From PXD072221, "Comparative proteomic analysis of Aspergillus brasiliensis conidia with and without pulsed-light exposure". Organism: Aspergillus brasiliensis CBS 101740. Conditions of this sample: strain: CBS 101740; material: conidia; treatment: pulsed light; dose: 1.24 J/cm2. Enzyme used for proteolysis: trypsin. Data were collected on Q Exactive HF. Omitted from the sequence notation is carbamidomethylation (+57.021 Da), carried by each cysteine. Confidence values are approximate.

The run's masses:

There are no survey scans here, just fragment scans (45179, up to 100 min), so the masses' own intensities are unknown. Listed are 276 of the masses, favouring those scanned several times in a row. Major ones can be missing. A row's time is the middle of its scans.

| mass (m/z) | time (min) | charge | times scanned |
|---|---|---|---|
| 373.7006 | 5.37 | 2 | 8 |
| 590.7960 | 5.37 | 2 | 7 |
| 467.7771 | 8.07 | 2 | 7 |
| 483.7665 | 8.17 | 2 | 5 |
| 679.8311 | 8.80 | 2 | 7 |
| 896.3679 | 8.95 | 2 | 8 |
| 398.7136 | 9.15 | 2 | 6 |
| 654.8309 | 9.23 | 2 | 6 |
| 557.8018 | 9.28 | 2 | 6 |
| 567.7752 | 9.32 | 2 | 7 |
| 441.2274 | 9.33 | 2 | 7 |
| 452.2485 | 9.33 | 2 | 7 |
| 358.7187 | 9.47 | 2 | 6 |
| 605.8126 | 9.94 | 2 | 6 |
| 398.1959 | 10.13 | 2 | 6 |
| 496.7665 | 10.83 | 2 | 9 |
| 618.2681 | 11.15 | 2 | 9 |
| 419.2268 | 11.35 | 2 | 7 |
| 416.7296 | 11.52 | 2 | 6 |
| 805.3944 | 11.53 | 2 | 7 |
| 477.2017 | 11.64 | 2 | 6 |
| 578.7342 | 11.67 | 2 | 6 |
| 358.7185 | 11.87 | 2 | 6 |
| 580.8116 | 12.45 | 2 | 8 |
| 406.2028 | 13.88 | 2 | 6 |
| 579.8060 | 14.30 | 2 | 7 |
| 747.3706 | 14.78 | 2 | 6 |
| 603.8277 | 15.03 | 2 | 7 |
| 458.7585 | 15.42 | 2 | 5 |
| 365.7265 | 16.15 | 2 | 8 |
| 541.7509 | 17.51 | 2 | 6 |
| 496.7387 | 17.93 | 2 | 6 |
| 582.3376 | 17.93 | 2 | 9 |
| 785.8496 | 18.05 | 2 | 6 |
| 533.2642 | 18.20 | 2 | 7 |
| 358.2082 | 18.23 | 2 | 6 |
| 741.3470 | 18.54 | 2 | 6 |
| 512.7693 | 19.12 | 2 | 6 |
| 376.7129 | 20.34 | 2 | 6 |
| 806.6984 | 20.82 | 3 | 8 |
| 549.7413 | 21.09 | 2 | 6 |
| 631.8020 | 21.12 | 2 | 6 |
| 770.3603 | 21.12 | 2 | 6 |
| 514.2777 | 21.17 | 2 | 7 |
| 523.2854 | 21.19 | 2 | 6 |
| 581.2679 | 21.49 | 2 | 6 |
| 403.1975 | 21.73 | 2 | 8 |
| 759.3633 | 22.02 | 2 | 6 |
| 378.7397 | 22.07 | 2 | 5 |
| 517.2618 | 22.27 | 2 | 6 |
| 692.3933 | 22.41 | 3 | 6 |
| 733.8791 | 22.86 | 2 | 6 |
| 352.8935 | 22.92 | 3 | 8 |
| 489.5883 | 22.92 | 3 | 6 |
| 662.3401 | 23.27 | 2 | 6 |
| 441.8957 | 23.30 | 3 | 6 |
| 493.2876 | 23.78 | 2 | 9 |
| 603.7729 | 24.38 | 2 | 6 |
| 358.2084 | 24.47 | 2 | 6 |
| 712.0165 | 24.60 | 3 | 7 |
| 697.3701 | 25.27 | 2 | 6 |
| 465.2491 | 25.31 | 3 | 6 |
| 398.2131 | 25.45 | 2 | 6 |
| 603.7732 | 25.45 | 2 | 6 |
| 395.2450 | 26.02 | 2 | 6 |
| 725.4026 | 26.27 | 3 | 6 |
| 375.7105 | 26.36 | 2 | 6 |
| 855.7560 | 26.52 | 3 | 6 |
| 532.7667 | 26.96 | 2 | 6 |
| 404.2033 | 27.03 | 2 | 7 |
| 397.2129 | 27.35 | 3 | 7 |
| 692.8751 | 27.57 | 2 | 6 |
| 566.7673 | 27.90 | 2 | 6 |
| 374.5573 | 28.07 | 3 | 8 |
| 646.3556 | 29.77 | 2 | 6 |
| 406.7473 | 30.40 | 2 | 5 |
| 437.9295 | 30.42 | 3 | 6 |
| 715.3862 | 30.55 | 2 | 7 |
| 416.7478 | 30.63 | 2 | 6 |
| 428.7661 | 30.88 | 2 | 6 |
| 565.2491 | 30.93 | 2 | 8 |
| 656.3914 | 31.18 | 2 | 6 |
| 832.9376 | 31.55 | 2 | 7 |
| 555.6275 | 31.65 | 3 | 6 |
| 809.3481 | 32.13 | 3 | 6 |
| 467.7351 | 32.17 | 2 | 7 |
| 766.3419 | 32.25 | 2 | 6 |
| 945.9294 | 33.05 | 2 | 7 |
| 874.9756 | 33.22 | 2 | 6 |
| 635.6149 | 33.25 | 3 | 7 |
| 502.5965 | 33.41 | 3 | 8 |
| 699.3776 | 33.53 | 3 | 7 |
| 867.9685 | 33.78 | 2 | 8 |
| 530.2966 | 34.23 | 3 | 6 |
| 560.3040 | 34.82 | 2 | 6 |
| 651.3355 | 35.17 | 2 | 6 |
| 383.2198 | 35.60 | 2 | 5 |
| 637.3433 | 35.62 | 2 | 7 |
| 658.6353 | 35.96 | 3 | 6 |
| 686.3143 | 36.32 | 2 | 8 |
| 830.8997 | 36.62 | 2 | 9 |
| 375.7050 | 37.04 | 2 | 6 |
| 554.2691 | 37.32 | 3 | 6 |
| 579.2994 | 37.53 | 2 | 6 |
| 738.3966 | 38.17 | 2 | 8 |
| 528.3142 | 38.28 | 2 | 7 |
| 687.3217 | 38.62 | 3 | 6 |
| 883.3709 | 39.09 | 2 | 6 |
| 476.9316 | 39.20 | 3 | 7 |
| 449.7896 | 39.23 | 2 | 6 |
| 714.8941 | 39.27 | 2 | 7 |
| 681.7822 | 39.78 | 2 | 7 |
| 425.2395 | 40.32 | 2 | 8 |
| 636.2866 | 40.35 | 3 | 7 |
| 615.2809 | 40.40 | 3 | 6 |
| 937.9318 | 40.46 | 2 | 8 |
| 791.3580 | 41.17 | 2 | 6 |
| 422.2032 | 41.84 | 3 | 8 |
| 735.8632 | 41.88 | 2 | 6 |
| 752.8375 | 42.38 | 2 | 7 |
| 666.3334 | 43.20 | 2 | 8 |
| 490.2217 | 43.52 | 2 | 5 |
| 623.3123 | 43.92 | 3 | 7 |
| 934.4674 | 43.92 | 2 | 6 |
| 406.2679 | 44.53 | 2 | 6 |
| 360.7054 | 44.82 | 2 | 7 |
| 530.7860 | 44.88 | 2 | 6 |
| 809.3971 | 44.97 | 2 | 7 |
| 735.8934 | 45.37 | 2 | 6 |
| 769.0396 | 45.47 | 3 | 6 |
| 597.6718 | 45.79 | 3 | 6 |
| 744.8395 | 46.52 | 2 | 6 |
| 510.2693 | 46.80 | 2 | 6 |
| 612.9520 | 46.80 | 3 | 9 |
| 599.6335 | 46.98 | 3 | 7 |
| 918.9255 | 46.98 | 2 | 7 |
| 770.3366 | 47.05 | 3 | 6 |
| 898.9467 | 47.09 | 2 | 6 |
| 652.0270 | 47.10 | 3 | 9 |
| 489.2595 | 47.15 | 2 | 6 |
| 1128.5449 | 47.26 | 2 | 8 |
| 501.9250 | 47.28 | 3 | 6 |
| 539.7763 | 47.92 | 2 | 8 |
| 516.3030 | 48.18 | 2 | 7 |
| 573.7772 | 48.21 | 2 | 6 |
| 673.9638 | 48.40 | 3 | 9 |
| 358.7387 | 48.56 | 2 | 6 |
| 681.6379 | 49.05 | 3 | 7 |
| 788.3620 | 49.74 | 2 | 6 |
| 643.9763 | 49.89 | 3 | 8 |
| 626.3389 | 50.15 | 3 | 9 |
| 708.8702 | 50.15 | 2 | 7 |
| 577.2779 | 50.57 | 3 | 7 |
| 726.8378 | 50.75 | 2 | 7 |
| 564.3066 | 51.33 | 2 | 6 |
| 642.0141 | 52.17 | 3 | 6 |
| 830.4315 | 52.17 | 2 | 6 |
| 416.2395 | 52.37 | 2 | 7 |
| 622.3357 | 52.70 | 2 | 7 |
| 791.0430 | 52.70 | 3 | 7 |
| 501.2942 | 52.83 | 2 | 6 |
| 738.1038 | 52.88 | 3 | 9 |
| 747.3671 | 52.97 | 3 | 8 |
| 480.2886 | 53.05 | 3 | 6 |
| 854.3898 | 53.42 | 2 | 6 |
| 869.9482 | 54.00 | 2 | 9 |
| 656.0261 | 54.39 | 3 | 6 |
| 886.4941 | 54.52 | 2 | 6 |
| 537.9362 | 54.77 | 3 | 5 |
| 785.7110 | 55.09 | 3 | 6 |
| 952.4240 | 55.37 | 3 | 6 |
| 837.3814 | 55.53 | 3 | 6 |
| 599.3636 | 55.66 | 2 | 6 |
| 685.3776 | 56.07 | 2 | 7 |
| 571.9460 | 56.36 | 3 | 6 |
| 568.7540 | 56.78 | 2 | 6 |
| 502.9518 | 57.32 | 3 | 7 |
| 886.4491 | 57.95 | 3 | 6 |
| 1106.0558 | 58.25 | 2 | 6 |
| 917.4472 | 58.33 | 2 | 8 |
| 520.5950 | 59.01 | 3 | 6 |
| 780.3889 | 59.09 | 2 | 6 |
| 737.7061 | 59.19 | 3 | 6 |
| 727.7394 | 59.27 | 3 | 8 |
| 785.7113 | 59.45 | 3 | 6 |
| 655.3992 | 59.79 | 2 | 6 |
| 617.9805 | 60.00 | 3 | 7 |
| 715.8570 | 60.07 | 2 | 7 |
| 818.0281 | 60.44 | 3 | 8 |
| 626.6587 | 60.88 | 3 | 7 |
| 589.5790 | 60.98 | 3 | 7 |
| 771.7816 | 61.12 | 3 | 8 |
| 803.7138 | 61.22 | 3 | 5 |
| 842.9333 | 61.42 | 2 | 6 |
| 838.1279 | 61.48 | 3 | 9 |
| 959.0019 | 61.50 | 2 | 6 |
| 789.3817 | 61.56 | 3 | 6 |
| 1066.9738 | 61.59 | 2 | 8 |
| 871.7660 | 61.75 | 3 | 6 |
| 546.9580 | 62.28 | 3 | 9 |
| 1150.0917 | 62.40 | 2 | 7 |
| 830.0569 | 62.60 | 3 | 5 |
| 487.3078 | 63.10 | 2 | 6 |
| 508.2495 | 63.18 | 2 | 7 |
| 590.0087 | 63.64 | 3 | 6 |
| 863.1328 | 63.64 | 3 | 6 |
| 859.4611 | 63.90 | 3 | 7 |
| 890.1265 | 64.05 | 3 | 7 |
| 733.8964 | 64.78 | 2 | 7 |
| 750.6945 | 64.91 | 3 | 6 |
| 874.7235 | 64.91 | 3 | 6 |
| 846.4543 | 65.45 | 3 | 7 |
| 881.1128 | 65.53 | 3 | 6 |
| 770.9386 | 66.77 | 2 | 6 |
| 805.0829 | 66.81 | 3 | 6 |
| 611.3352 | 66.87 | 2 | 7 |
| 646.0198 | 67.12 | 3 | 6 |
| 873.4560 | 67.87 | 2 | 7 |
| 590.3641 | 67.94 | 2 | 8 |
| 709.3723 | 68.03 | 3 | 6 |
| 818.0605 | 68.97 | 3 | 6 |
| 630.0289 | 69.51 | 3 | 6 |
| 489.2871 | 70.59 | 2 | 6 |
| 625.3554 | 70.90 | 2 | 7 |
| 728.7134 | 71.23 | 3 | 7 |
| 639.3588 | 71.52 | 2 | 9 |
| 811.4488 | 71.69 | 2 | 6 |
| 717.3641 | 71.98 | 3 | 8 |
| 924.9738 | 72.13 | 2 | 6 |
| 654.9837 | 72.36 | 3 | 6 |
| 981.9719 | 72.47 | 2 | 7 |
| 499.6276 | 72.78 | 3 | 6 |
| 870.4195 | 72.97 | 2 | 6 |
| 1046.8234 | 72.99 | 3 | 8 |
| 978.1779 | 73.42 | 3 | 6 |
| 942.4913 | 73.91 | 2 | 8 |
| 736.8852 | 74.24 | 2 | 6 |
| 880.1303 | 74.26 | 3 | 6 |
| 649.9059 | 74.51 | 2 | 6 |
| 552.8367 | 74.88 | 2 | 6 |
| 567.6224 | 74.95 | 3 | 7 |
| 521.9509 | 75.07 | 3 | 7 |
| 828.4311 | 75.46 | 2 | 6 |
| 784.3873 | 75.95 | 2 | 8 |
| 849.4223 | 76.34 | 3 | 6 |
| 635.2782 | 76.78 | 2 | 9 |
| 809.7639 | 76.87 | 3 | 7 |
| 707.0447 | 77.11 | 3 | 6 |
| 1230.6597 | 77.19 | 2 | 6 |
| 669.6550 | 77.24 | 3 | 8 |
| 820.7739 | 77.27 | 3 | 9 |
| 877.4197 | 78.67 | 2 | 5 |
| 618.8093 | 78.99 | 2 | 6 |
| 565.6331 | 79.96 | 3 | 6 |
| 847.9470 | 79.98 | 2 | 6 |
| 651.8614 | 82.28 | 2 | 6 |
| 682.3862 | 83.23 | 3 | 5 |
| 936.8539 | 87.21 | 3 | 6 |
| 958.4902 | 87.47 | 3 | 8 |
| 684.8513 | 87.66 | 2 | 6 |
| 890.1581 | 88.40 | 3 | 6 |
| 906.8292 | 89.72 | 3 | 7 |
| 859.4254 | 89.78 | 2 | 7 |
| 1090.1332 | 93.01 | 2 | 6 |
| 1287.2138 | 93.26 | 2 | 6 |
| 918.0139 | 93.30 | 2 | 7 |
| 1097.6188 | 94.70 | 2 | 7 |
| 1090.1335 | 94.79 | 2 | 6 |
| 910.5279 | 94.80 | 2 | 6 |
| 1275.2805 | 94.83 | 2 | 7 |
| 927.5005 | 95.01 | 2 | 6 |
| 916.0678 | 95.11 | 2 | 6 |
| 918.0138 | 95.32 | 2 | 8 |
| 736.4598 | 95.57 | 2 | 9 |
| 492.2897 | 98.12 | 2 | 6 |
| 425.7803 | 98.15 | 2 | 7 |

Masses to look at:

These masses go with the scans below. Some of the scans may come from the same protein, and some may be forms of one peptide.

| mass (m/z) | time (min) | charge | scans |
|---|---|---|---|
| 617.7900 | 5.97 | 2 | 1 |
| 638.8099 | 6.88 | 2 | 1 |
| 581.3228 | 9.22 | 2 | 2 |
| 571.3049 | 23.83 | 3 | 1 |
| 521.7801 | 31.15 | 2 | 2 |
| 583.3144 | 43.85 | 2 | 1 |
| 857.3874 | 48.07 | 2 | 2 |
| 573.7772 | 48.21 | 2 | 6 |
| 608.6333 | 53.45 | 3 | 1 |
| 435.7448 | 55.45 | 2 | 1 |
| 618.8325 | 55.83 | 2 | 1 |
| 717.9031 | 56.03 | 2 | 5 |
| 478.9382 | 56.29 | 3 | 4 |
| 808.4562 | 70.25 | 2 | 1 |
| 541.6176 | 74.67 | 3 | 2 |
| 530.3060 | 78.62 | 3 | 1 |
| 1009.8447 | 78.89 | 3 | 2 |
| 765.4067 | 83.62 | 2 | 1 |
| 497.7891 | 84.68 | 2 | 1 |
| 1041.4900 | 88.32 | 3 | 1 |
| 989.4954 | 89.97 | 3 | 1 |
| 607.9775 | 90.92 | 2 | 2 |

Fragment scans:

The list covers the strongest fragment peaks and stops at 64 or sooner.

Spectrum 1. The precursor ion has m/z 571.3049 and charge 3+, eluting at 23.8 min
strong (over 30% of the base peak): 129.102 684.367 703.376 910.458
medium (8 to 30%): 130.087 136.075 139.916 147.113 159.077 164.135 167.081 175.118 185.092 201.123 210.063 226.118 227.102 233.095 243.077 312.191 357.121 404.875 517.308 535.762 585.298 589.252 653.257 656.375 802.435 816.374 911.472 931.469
Leading candidate: DALREVPEVGEAGNKK
Chance of being right: 90%
Also possible: n/a
Protein: Phosphotransferase (ASPBRDRAFT_129535, A0A1L9UE40)
Peak labels:
129.102	y1-H2O
130.087	y1-NH3
147.113	y1
159.077	a2
227.102	internal-PE
517.308	y5
585.298	b5
656.375	a6
684.367	b6
703.376	y7
802.435	y8
910.458	b8
931.469	y9

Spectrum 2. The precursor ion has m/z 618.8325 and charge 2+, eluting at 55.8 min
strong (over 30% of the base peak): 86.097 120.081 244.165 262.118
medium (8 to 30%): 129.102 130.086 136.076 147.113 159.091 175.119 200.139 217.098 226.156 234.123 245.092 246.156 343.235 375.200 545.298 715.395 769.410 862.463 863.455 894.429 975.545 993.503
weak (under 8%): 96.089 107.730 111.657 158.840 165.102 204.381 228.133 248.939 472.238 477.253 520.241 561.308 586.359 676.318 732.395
Leading candidate: FNLFEKDVPK
Chance of being right: 99%
Also possible: n/a
Protein: Peptidyl-prolyl cis-trans isomerase (ASPBRDRAFT_42598, A0A1L9UMX5)
Peak labels:
86.097	L/I immonium
120.081	F immonium
129.102	y1-H2O
130.086	y1-NH3
147.113	y1
200.139	internal-NL-CO
226.156	y2-H2O
228.133	internal-NL
234.123	a2
244.165	y2
245.092	b2-NH3
262.118	b2
343.235	y3
375.200	b3
472.238	internal-EKDV
520.241	internal-FEKD
545.298	y9++
586.359	y5
715.395	y6
862.463	y7
894.429	b7
975.545	y8
993.503	b8

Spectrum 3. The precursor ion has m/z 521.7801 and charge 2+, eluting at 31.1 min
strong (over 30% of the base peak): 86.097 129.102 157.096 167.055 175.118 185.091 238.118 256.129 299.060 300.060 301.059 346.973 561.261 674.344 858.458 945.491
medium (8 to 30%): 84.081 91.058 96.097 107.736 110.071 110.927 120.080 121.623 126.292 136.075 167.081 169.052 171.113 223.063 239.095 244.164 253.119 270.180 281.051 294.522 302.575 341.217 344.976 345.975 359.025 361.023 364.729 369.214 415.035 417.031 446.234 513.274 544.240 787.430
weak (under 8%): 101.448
Leading candidate: PSALLDEAAR
Chance of being right: 99%
Also possible: n/a
Protein: Phosphotransferase (ASPBRDRAFT_129535, A0A1L9UE40)
Peak labels:
86.097	L/I immonium
157.096	a2
167.081	b2-H2O
175.118	y1
185.091	b2
238.118	b3-H2O
256.129	b3
341.217	a4
369.214	b4
446.234	y4
544.240	y5-NH3
561.261	y5
674.344	y6
787.430	y7
858.458	y8
945.491	y9

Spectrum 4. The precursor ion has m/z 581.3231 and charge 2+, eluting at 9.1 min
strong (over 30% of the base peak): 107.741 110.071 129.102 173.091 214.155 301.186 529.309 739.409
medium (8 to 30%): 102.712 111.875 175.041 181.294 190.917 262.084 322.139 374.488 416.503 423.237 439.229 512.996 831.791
Leading candidate: TALHPGGVQPGK
Chance of being right: 90%
Also possible: n/a
Protein: Phosphoenolpyruvate carboxykinase (ATP) (ASPBRDRAFT_166695, A0A1L9V113)
Peak labels:
110.071	H immonium
129.102	y1-H2O
173.091	b2
301.186	y3
423.237	b4
439.229	internal-PGGVQ
739.409	y8

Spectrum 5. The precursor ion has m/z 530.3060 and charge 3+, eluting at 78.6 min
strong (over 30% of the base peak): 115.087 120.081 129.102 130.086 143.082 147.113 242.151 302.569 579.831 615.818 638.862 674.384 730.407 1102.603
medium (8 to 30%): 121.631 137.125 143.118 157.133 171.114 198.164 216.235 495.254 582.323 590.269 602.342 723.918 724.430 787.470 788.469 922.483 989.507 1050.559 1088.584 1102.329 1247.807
Leading candidate: no reliable match

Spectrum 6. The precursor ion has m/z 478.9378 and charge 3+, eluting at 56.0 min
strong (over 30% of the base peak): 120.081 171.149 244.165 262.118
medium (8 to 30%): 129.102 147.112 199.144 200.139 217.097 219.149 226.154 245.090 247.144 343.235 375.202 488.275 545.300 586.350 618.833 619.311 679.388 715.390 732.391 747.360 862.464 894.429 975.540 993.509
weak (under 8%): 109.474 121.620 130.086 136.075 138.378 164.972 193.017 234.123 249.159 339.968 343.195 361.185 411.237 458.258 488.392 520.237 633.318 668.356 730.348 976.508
Relative to scan 2, the neutral mass is about 198.14 Da heavier. Recurring here: that scan's y1, y2, y3, y5, y6, y7, y8 and y9++.
Leading candidate: VVFNLFEKDVPK
Chance of being right: 99%
Also possible: n/a
Protein: Peptidyl-prolyl cis-trans isomerase (ASPBRDRAFT_42598, A0A1L9UMX5)
Peak labels:
120.081	F immonium
129.102	y1-H2O
130.086	y1-NH3
147.112	y1
171.149	a2
199.144	b2
219.149	internal-VF-CO
226.154	y2-H2O
234.123	internal-FN-CO
244.165	y2
247.144	internal-VF
262.118	internal-FN
343.195	internal-KDV
343.235	y3
361.185	internal-VFN
375.202	internal-FNL
458.258	y4
488.275	y8++
520.237	internal-FEKD
545.300	y9++
586.350	y5
618.833	y10++
668.356	y11++
715.390	y6
862.464	y7
975.540	y8

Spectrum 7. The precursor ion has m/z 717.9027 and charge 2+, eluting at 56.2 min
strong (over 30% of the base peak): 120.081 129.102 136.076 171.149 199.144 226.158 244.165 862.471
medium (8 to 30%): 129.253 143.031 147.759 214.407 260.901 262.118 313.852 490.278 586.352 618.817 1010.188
Same neutral mass as scan 6, at another charge and at about the same time. Shared peaks include that scan's b2, y2, y5 and y7.
Leading candidate: VVFNLFEKDVPK
Chance of being right: 90%
Also possible: n/a
Protein: Peptidyl-prolyl cis-trans isomerase (ASPBRDRAFT_42598, A0A1L9UMX5)
Peak labels:
120.081	F immonium
129.102	y1-H2O
171.149	a2
199.144	b2
244.165	y2
262.118	internal-FN
586.352	y5
862.471	y7

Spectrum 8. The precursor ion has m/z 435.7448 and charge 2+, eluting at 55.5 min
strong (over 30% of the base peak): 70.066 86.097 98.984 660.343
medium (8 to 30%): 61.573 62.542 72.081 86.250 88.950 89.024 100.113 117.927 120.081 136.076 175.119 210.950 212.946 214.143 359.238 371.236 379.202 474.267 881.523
Leading candidate: LPWDLAR
Chance of being right: 95%
Also possible: n/a
Protein: UBX domain-containing protein (ASPBRDRAFT_48666, A0A1L9U4W0)
Peak labels:
70.066	P immonium
86.097	L/I immonium
175.119	y1
359.238	y3
379.202	y6++
474.267	y4
660.343	y5

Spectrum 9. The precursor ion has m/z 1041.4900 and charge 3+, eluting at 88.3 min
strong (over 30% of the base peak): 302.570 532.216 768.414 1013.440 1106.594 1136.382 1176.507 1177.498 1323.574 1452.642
Leading candidate: LQEDDLVDIGVDGSLVEFYPNFEGYMR at M+2
Chance of being right: 60%
Also possible: something else [40%]
Protein: Phosphotransferase (ASPBRDRAFT_129535, A0A1L9UE40), if the peptide is right
Peak labels:
1013.440	y8
1176.507	y9
1323.574	y10
1452.642	y11

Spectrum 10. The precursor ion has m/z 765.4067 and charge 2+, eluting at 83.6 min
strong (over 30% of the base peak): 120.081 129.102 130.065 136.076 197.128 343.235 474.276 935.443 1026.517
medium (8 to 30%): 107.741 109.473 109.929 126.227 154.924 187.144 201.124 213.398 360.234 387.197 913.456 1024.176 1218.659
Leading candidate: GVFTVLFYEMPVK
Chance of being right: 90%
Also possible: n/a
Protein: Phosphoenolpyruvate carboxykinase (ATP) (ASPBRDRAFT_166695, A0A1L9V113)
Peak labels:
120.081	F immonium
129.102	a2
136.076	Y immonium
197.128	internal-PV
201.124	internal-TV
343.235	y3
387.197	b4-H2O
474.276	y4
913.456	y7
1026.517	y8

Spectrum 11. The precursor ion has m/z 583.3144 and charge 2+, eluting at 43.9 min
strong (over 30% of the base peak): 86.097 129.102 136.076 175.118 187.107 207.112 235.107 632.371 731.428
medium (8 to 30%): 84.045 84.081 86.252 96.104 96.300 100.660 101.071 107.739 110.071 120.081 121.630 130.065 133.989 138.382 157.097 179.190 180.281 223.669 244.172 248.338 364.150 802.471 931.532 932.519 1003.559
Leading candidate: YAEAVSTVLGR
Chance of being right: 99%
Also possible: n/a
Protein: Structural maintenance of chromosomes protein (ASPBRDRAFT_51403, A0A1L9UVQ4)
Peak labels:
84.045	E-H2O immonium
86.097	L/I immonium
136.076	Y immonium
175.118	y1
187.107	internal-VS
207.112	a2
235.107	b2
364.150	b3
632.371	y6
802.471	y8

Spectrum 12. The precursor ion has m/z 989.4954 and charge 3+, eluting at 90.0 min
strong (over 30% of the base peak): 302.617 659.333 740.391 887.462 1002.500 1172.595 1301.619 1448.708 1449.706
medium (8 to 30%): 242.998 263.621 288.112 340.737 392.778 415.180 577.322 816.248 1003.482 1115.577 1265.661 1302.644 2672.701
Leading candidate: no confident match
Several fragments fit a peptide of similar m/z: TLSSAAQTSIEIDSLFEGIDFYTSITR, 3+, precursor 989.16. Ions: b7 659.333, y6 740.391, y7 887.462, y9 1115.577, y10 1172.595, y12 1448.708

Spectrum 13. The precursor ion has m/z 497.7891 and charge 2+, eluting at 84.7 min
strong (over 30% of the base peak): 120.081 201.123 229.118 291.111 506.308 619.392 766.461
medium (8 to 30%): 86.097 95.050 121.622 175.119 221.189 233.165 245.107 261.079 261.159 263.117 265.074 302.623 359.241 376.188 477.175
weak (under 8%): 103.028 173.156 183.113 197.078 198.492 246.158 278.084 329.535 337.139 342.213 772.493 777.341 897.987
Leading candidate: DLFLFLAR
Chance of being right: 99%
Also possible: n/a
Protein: Phosphotransferase (ASPBRDRAFT_129535, A0A1L9UE40)
Peak labels:
86.097	L/I immonium
120.081	F immonium
175.119	y1
201.123	a2
229.118	b2
233.165	internal-LF-CO
246.158	y2
261.159	internal-LF
342.213	y3-NH3
359.241	y3
376.188	b3
506.308	y4
619.392	y5
766.461	y6

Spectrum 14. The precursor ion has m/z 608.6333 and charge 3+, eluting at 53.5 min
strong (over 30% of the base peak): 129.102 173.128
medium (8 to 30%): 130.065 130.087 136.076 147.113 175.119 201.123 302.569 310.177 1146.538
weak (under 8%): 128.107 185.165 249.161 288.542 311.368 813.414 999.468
Leading candidate: SIYGEKFADENFIYK
Chance of being right: 90%
Also possible: n/a
Protein: Peptidyl-prolyl cis-trans isomerase (ASPBRDRAFT_42598, A0A1L9UMX5)
Peak labels:
129.102	y1-H2O
130.087	y1-NH3
136.076	Y immonium
147.113	y1
173.128	a2
201.123	b2
310.177	y2
813.414	y6
999.468	y8
1146.538	y9

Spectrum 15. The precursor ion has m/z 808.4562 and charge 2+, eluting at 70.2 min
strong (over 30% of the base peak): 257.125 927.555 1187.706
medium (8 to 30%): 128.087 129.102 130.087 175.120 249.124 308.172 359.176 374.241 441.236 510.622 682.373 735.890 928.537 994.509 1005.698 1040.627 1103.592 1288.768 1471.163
Leading candidate: AGQATFIPLETIQVK
Chance of being right: 90%
Also possible: n/a
Protein: Structural maintenance of chromosomes protein (ASPBRDRAFT_51403, A0A1L9UVQ4)
Peak labels:
129.102	y1-H2O
130.087	y1-NH3
249.124	internal-TF
257.125	b3
374.241	y3
441.236	internal-PLET
927.555	y8
1040.627	y9
1187.706	y10
1288.768	y11

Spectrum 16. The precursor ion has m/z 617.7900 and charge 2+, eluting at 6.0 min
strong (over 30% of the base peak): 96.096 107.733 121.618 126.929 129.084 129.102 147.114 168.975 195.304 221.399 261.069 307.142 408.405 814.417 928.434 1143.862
Leading candidate: IERPTTDDCK
Chance of being right: 60%
Also possible: something else [40%]
Protein: Phosphotransferase (ASPBRDRAFT_129535, A0A1L9UE40), if the peptide is right
Peak labels:
129.102	y1-H2O
147.114	y1
307.142	y2
928.434	b8

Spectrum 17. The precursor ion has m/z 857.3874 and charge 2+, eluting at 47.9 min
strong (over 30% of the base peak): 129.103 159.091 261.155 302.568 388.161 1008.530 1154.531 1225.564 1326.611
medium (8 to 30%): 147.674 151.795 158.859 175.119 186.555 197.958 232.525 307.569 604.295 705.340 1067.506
Leading candidate: NSWTASTNFTDEVNK
Chance of being right: 99%
Also possible: n/a
Protein: Phosphoenolpyruvate carboxykinase (ATP) (ASPBRDRAFT_166695, A0A1L9V113)
Peak labels:
129.103	y1-H2O
159.091	W immonium
261.155	y2
388.161	b3
604.295	y5
705.340	y6
1067.506	y9
1154.531	y10
1225.564	y11
1326.611	y12

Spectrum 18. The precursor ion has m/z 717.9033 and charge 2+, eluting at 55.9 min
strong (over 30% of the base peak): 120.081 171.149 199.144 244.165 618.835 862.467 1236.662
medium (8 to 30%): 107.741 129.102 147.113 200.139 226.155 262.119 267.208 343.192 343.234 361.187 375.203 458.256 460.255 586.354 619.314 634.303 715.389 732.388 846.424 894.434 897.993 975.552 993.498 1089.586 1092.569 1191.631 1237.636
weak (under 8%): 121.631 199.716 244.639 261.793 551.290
The same neutral mass as scan 6, at another charge and at about the same time. Shared peaks include scan 6's y2, y3, y4, y5, y6, y7, y8 and y10++.
Leading candidate: VVFNLFEKDVPK
Chance of being right: 99%
Also possible: n/a
Protein: Peptidyl-prolyl cis-trans isomerase (ASPBRDRAFT_42598, A0A1L9UMX5)
Peak labels:
120.081	F immonium
129.102	y1-H2O
147.113	y1
171.149	a2
199.144	b2
226.155	y2-H2O
244.165	y2
262.119	internal-FN
343.234	y3
361.187	internal-VFN
375.203	internal-FNL
458.256	y4
460.255	b4
586.354	y5
618.835	y10++
715.389	y6
862.467	y7
975.552	y8
1089.586	y9
1092.569	b9
1191.631	b10
1236.662	y10

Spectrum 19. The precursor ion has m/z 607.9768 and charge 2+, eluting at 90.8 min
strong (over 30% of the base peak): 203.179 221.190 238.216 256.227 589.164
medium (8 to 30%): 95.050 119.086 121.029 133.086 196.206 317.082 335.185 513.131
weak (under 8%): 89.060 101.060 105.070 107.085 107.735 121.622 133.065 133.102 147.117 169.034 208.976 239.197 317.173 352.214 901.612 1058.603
Leading candidate: no reliable match

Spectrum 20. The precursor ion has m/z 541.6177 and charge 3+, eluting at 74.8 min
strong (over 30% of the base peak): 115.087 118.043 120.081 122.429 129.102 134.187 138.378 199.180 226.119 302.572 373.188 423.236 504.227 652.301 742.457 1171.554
Leading candidate: IIPQFMLQGGDFTR
Chance of being right: 60%
Also possible: something else [40%]
Protein: Peptidyl-prolyl cis-trans isomerase (ASPBRDRAFT_42598, A0A1L9UMX5), if the peptide is right
Peak labels:
120.081	F immonium
199.180	a2
226.119	internal-PQ
373.188	internal-PQF
423.236	y3
504.227	y9-NH3++
652.301	y6
1171.554	y10

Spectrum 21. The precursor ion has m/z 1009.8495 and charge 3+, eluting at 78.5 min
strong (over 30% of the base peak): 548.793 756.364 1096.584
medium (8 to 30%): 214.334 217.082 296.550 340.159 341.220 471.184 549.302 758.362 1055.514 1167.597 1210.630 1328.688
Leading candidate: VTTSFNPISNFQAPQNLAPPQQSFAPPK at M+1
Chance of being right: 40%
Also possible: VTTSFN[Deamidated]PISNFQAPQNLAPPQQSFAPPK [5%]; VTTSFNPISN[Deamidated]FQAPQNLAPPQQSFAPPK [5%]; something else [50%]
Deamidation and a 13C precursor both add about 1 Da.
Protein: ENTH domain-containing protein (ASPBRDRAFT_122255, A0A1L9UNY9), if the peptide is right
Peak labels (best match):
340.159	internal-PQN
341.220	y3
548.793	y10++
1096.584	y10
1167.597	y11

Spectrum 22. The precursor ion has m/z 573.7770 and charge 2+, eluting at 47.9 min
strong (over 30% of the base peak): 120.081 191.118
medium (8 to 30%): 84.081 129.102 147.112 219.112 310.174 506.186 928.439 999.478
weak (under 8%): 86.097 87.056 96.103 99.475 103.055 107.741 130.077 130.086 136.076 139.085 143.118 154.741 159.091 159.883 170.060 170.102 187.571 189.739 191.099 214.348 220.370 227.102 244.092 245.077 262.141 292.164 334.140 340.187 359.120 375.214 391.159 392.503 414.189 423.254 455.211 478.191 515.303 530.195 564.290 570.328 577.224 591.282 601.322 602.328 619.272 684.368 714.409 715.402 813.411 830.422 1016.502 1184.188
Relative to scan 14, this peptide measures about 677.34 Da lighter. Recurring here: scan 14's y1, y2, y6 and y8.
Leading candidate: FADENFIYK
Chance of being right: 99%
Also possible: n/a
Protein: Peptidyl-prolyl cis-trans isomerase (ASPBRDRAFT_42598, A0A1L9UMX5)
Peak labels:
84.081	K-NH3 immonium
86.097	L/I immonium
87.056	N immonium
120.081	F immonium
129.102	y1-H2O
130.086	y1-NH3
136.076	Y immonium
147.112	y1
191.118	a2
219.112	b2
244.092	internal-EN
245.077	internal-DE
292.164	y2-H2O
310.174	y2
334.140	b3
359.120	internal-DEN
391.159	internal-ENF
423.254	y3
506.186	internal-DENF
570.328	y4
577.224	b5
684.368	y5
813.411	y6
928.439	y7
999.478	y8

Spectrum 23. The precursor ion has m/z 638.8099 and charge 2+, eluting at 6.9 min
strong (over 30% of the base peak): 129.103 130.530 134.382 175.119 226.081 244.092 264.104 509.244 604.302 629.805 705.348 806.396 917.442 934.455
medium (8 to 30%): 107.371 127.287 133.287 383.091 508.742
Leading candidate: QDVQTTTQAER
Chance of being right: 99%
Also possible: n/a
Protein: Uncharacterized protein (ASPBRDRAFT_150276, A0A1L9UL20)
Peak labels:
175.119	y1
226.081	b2-H2O
244.092	b2
604.302	y5
629.805	precursor-H2O++
705.348	y6
806.396	y7
934.455	y8

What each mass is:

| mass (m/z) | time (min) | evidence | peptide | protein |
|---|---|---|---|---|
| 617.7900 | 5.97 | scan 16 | IERPTTDDCK (uncertain) | Phosphotransferase (A0A1L9UE40), if the peptide is right |
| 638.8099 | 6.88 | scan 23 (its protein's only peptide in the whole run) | QDVQTTTQAER | Uncharacterized protein (A0A1L9UL20) (rests on one peptide) |
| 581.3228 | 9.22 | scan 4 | TALHPGGVQPGK | Phosphoenolpyruvate carboxykinase (ATP) (A0A1L9V113) |
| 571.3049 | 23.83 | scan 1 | DALREVPEVGEAGNKK | Phosphotransferase (A0A1L9UE40) |
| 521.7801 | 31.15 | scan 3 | PSALLDEAAR | Phosphotransferase (A0A1L9UE40) |
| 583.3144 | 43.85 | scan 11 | YAEAVSTVLGR | Structural maintenance of chromosomes protein (A0A1L9UVQ4) |
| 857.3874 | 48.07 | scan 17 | NSWTASTNFTDEVNK | Phosphoenolpyruvate carboxykinase (ATP) (A0A1L9V113) |
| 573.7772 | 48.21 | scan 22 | FADENFIYK | Peptidyl-prolyl cis-trans isomerase (A0A1L9UMX5) |
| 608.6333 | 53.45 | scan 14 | SIYGEKFADENFIYK | Peptidyl-prolyl cis-trans isomerase (A0A1L9UMX5) |
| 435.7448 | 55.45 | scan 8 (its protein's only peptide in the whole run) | LPWDLAR | UBX domain-containing protein (A0A1L9U4W0) (rests on one peptide) |
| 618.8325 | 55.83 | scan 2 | FNLFEKDVPK | Peptidyl-prolyl cis-trans isomerase (A0A1L9UMX5) |
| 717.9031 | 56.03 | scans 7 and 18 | VVFNLFEKDVPK | Peptidyl-prolyl cis-trans isomerase (A0A1L9UMX5) |
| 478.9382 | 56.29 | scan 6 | VVFNLFEKDVPK | Peptidyl-prolyl cis-trans isomerase (A0A1L9UMX5) |
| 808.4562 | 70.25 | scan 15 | AGQATFIPLETIQVK | Structural maintenance of chromosomes protein (A0A1L9UVQ4) |
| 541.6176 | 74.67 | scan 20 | IIPQFMLQGGDFTR (uncertain) | Peptidyl-prolyl cis-trans isomerase (A0A1L9UMX5), if the peptide is right |
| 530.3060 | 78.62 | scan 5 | unlabelled | - |
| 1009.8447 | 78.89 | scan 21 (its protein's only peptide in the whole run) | VTTSFNPISNFQAPQNLAPPQQSFAPPK at M+1 (only a guess) | ENTH domain-containing protein (A0A1L9UNY9), if the peptide is right (rests on one peptide) |
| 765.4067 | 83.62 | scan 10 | GVFTVLFYEMPVK | Phosphoenolpyruvate carboxykinase (ATP) (A0A1L9V113) |
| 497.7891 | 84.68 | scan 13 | DLFLFLAR | Phosphotransferase (A0A1L9UE40) |
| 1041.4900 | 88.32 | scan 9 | LQEDDLVDIGVDGSLVEFYPNFEGYMR at M+2 (uncertain) | Phosphotransferase (A0A1L9UE40), if the peptide is right |
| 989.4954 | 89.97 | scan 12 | unlabelled | - |
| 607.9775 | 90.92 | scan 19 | unlabelled | - |

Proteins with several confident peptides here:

- Scans 1, 3 and 13: 3 peptides of Phosphotransferase (ASPBRDRAFT_129535, A0A1L9UE40). These scans cover residues 2-11, 108-115 and 449-464 of its 495 residues. Scans 9 and 16 may belong here too.
- Scans 2, 6, 7, 14, 18 and 22: 4 peptides of Peptidyl-prolyl cis-trans isomerase (ASPBRDRAFT_42598, A0A1L9UMX5). These scans cover residues 26-37 and 83-97 of its 174 residues. Scan 20 may belong here too.
- Scans 4, 10 and 17: 3 peptides of Phosphoenolpyruvate carboxykinase (ATP) (ASPBRDRAFT_166695, A0A1L9V113). These scans cover residues 53-64, 267-279 and 558-572 of its 600 residues.
- Scans 11 and 15: 2 peptides of Structural maintenance of chromosomes protein (ASPBRDRAFT_51403, A0A1L9UVQ4). These scans cover residues 565-575 and 600-614 of its 1263 residues.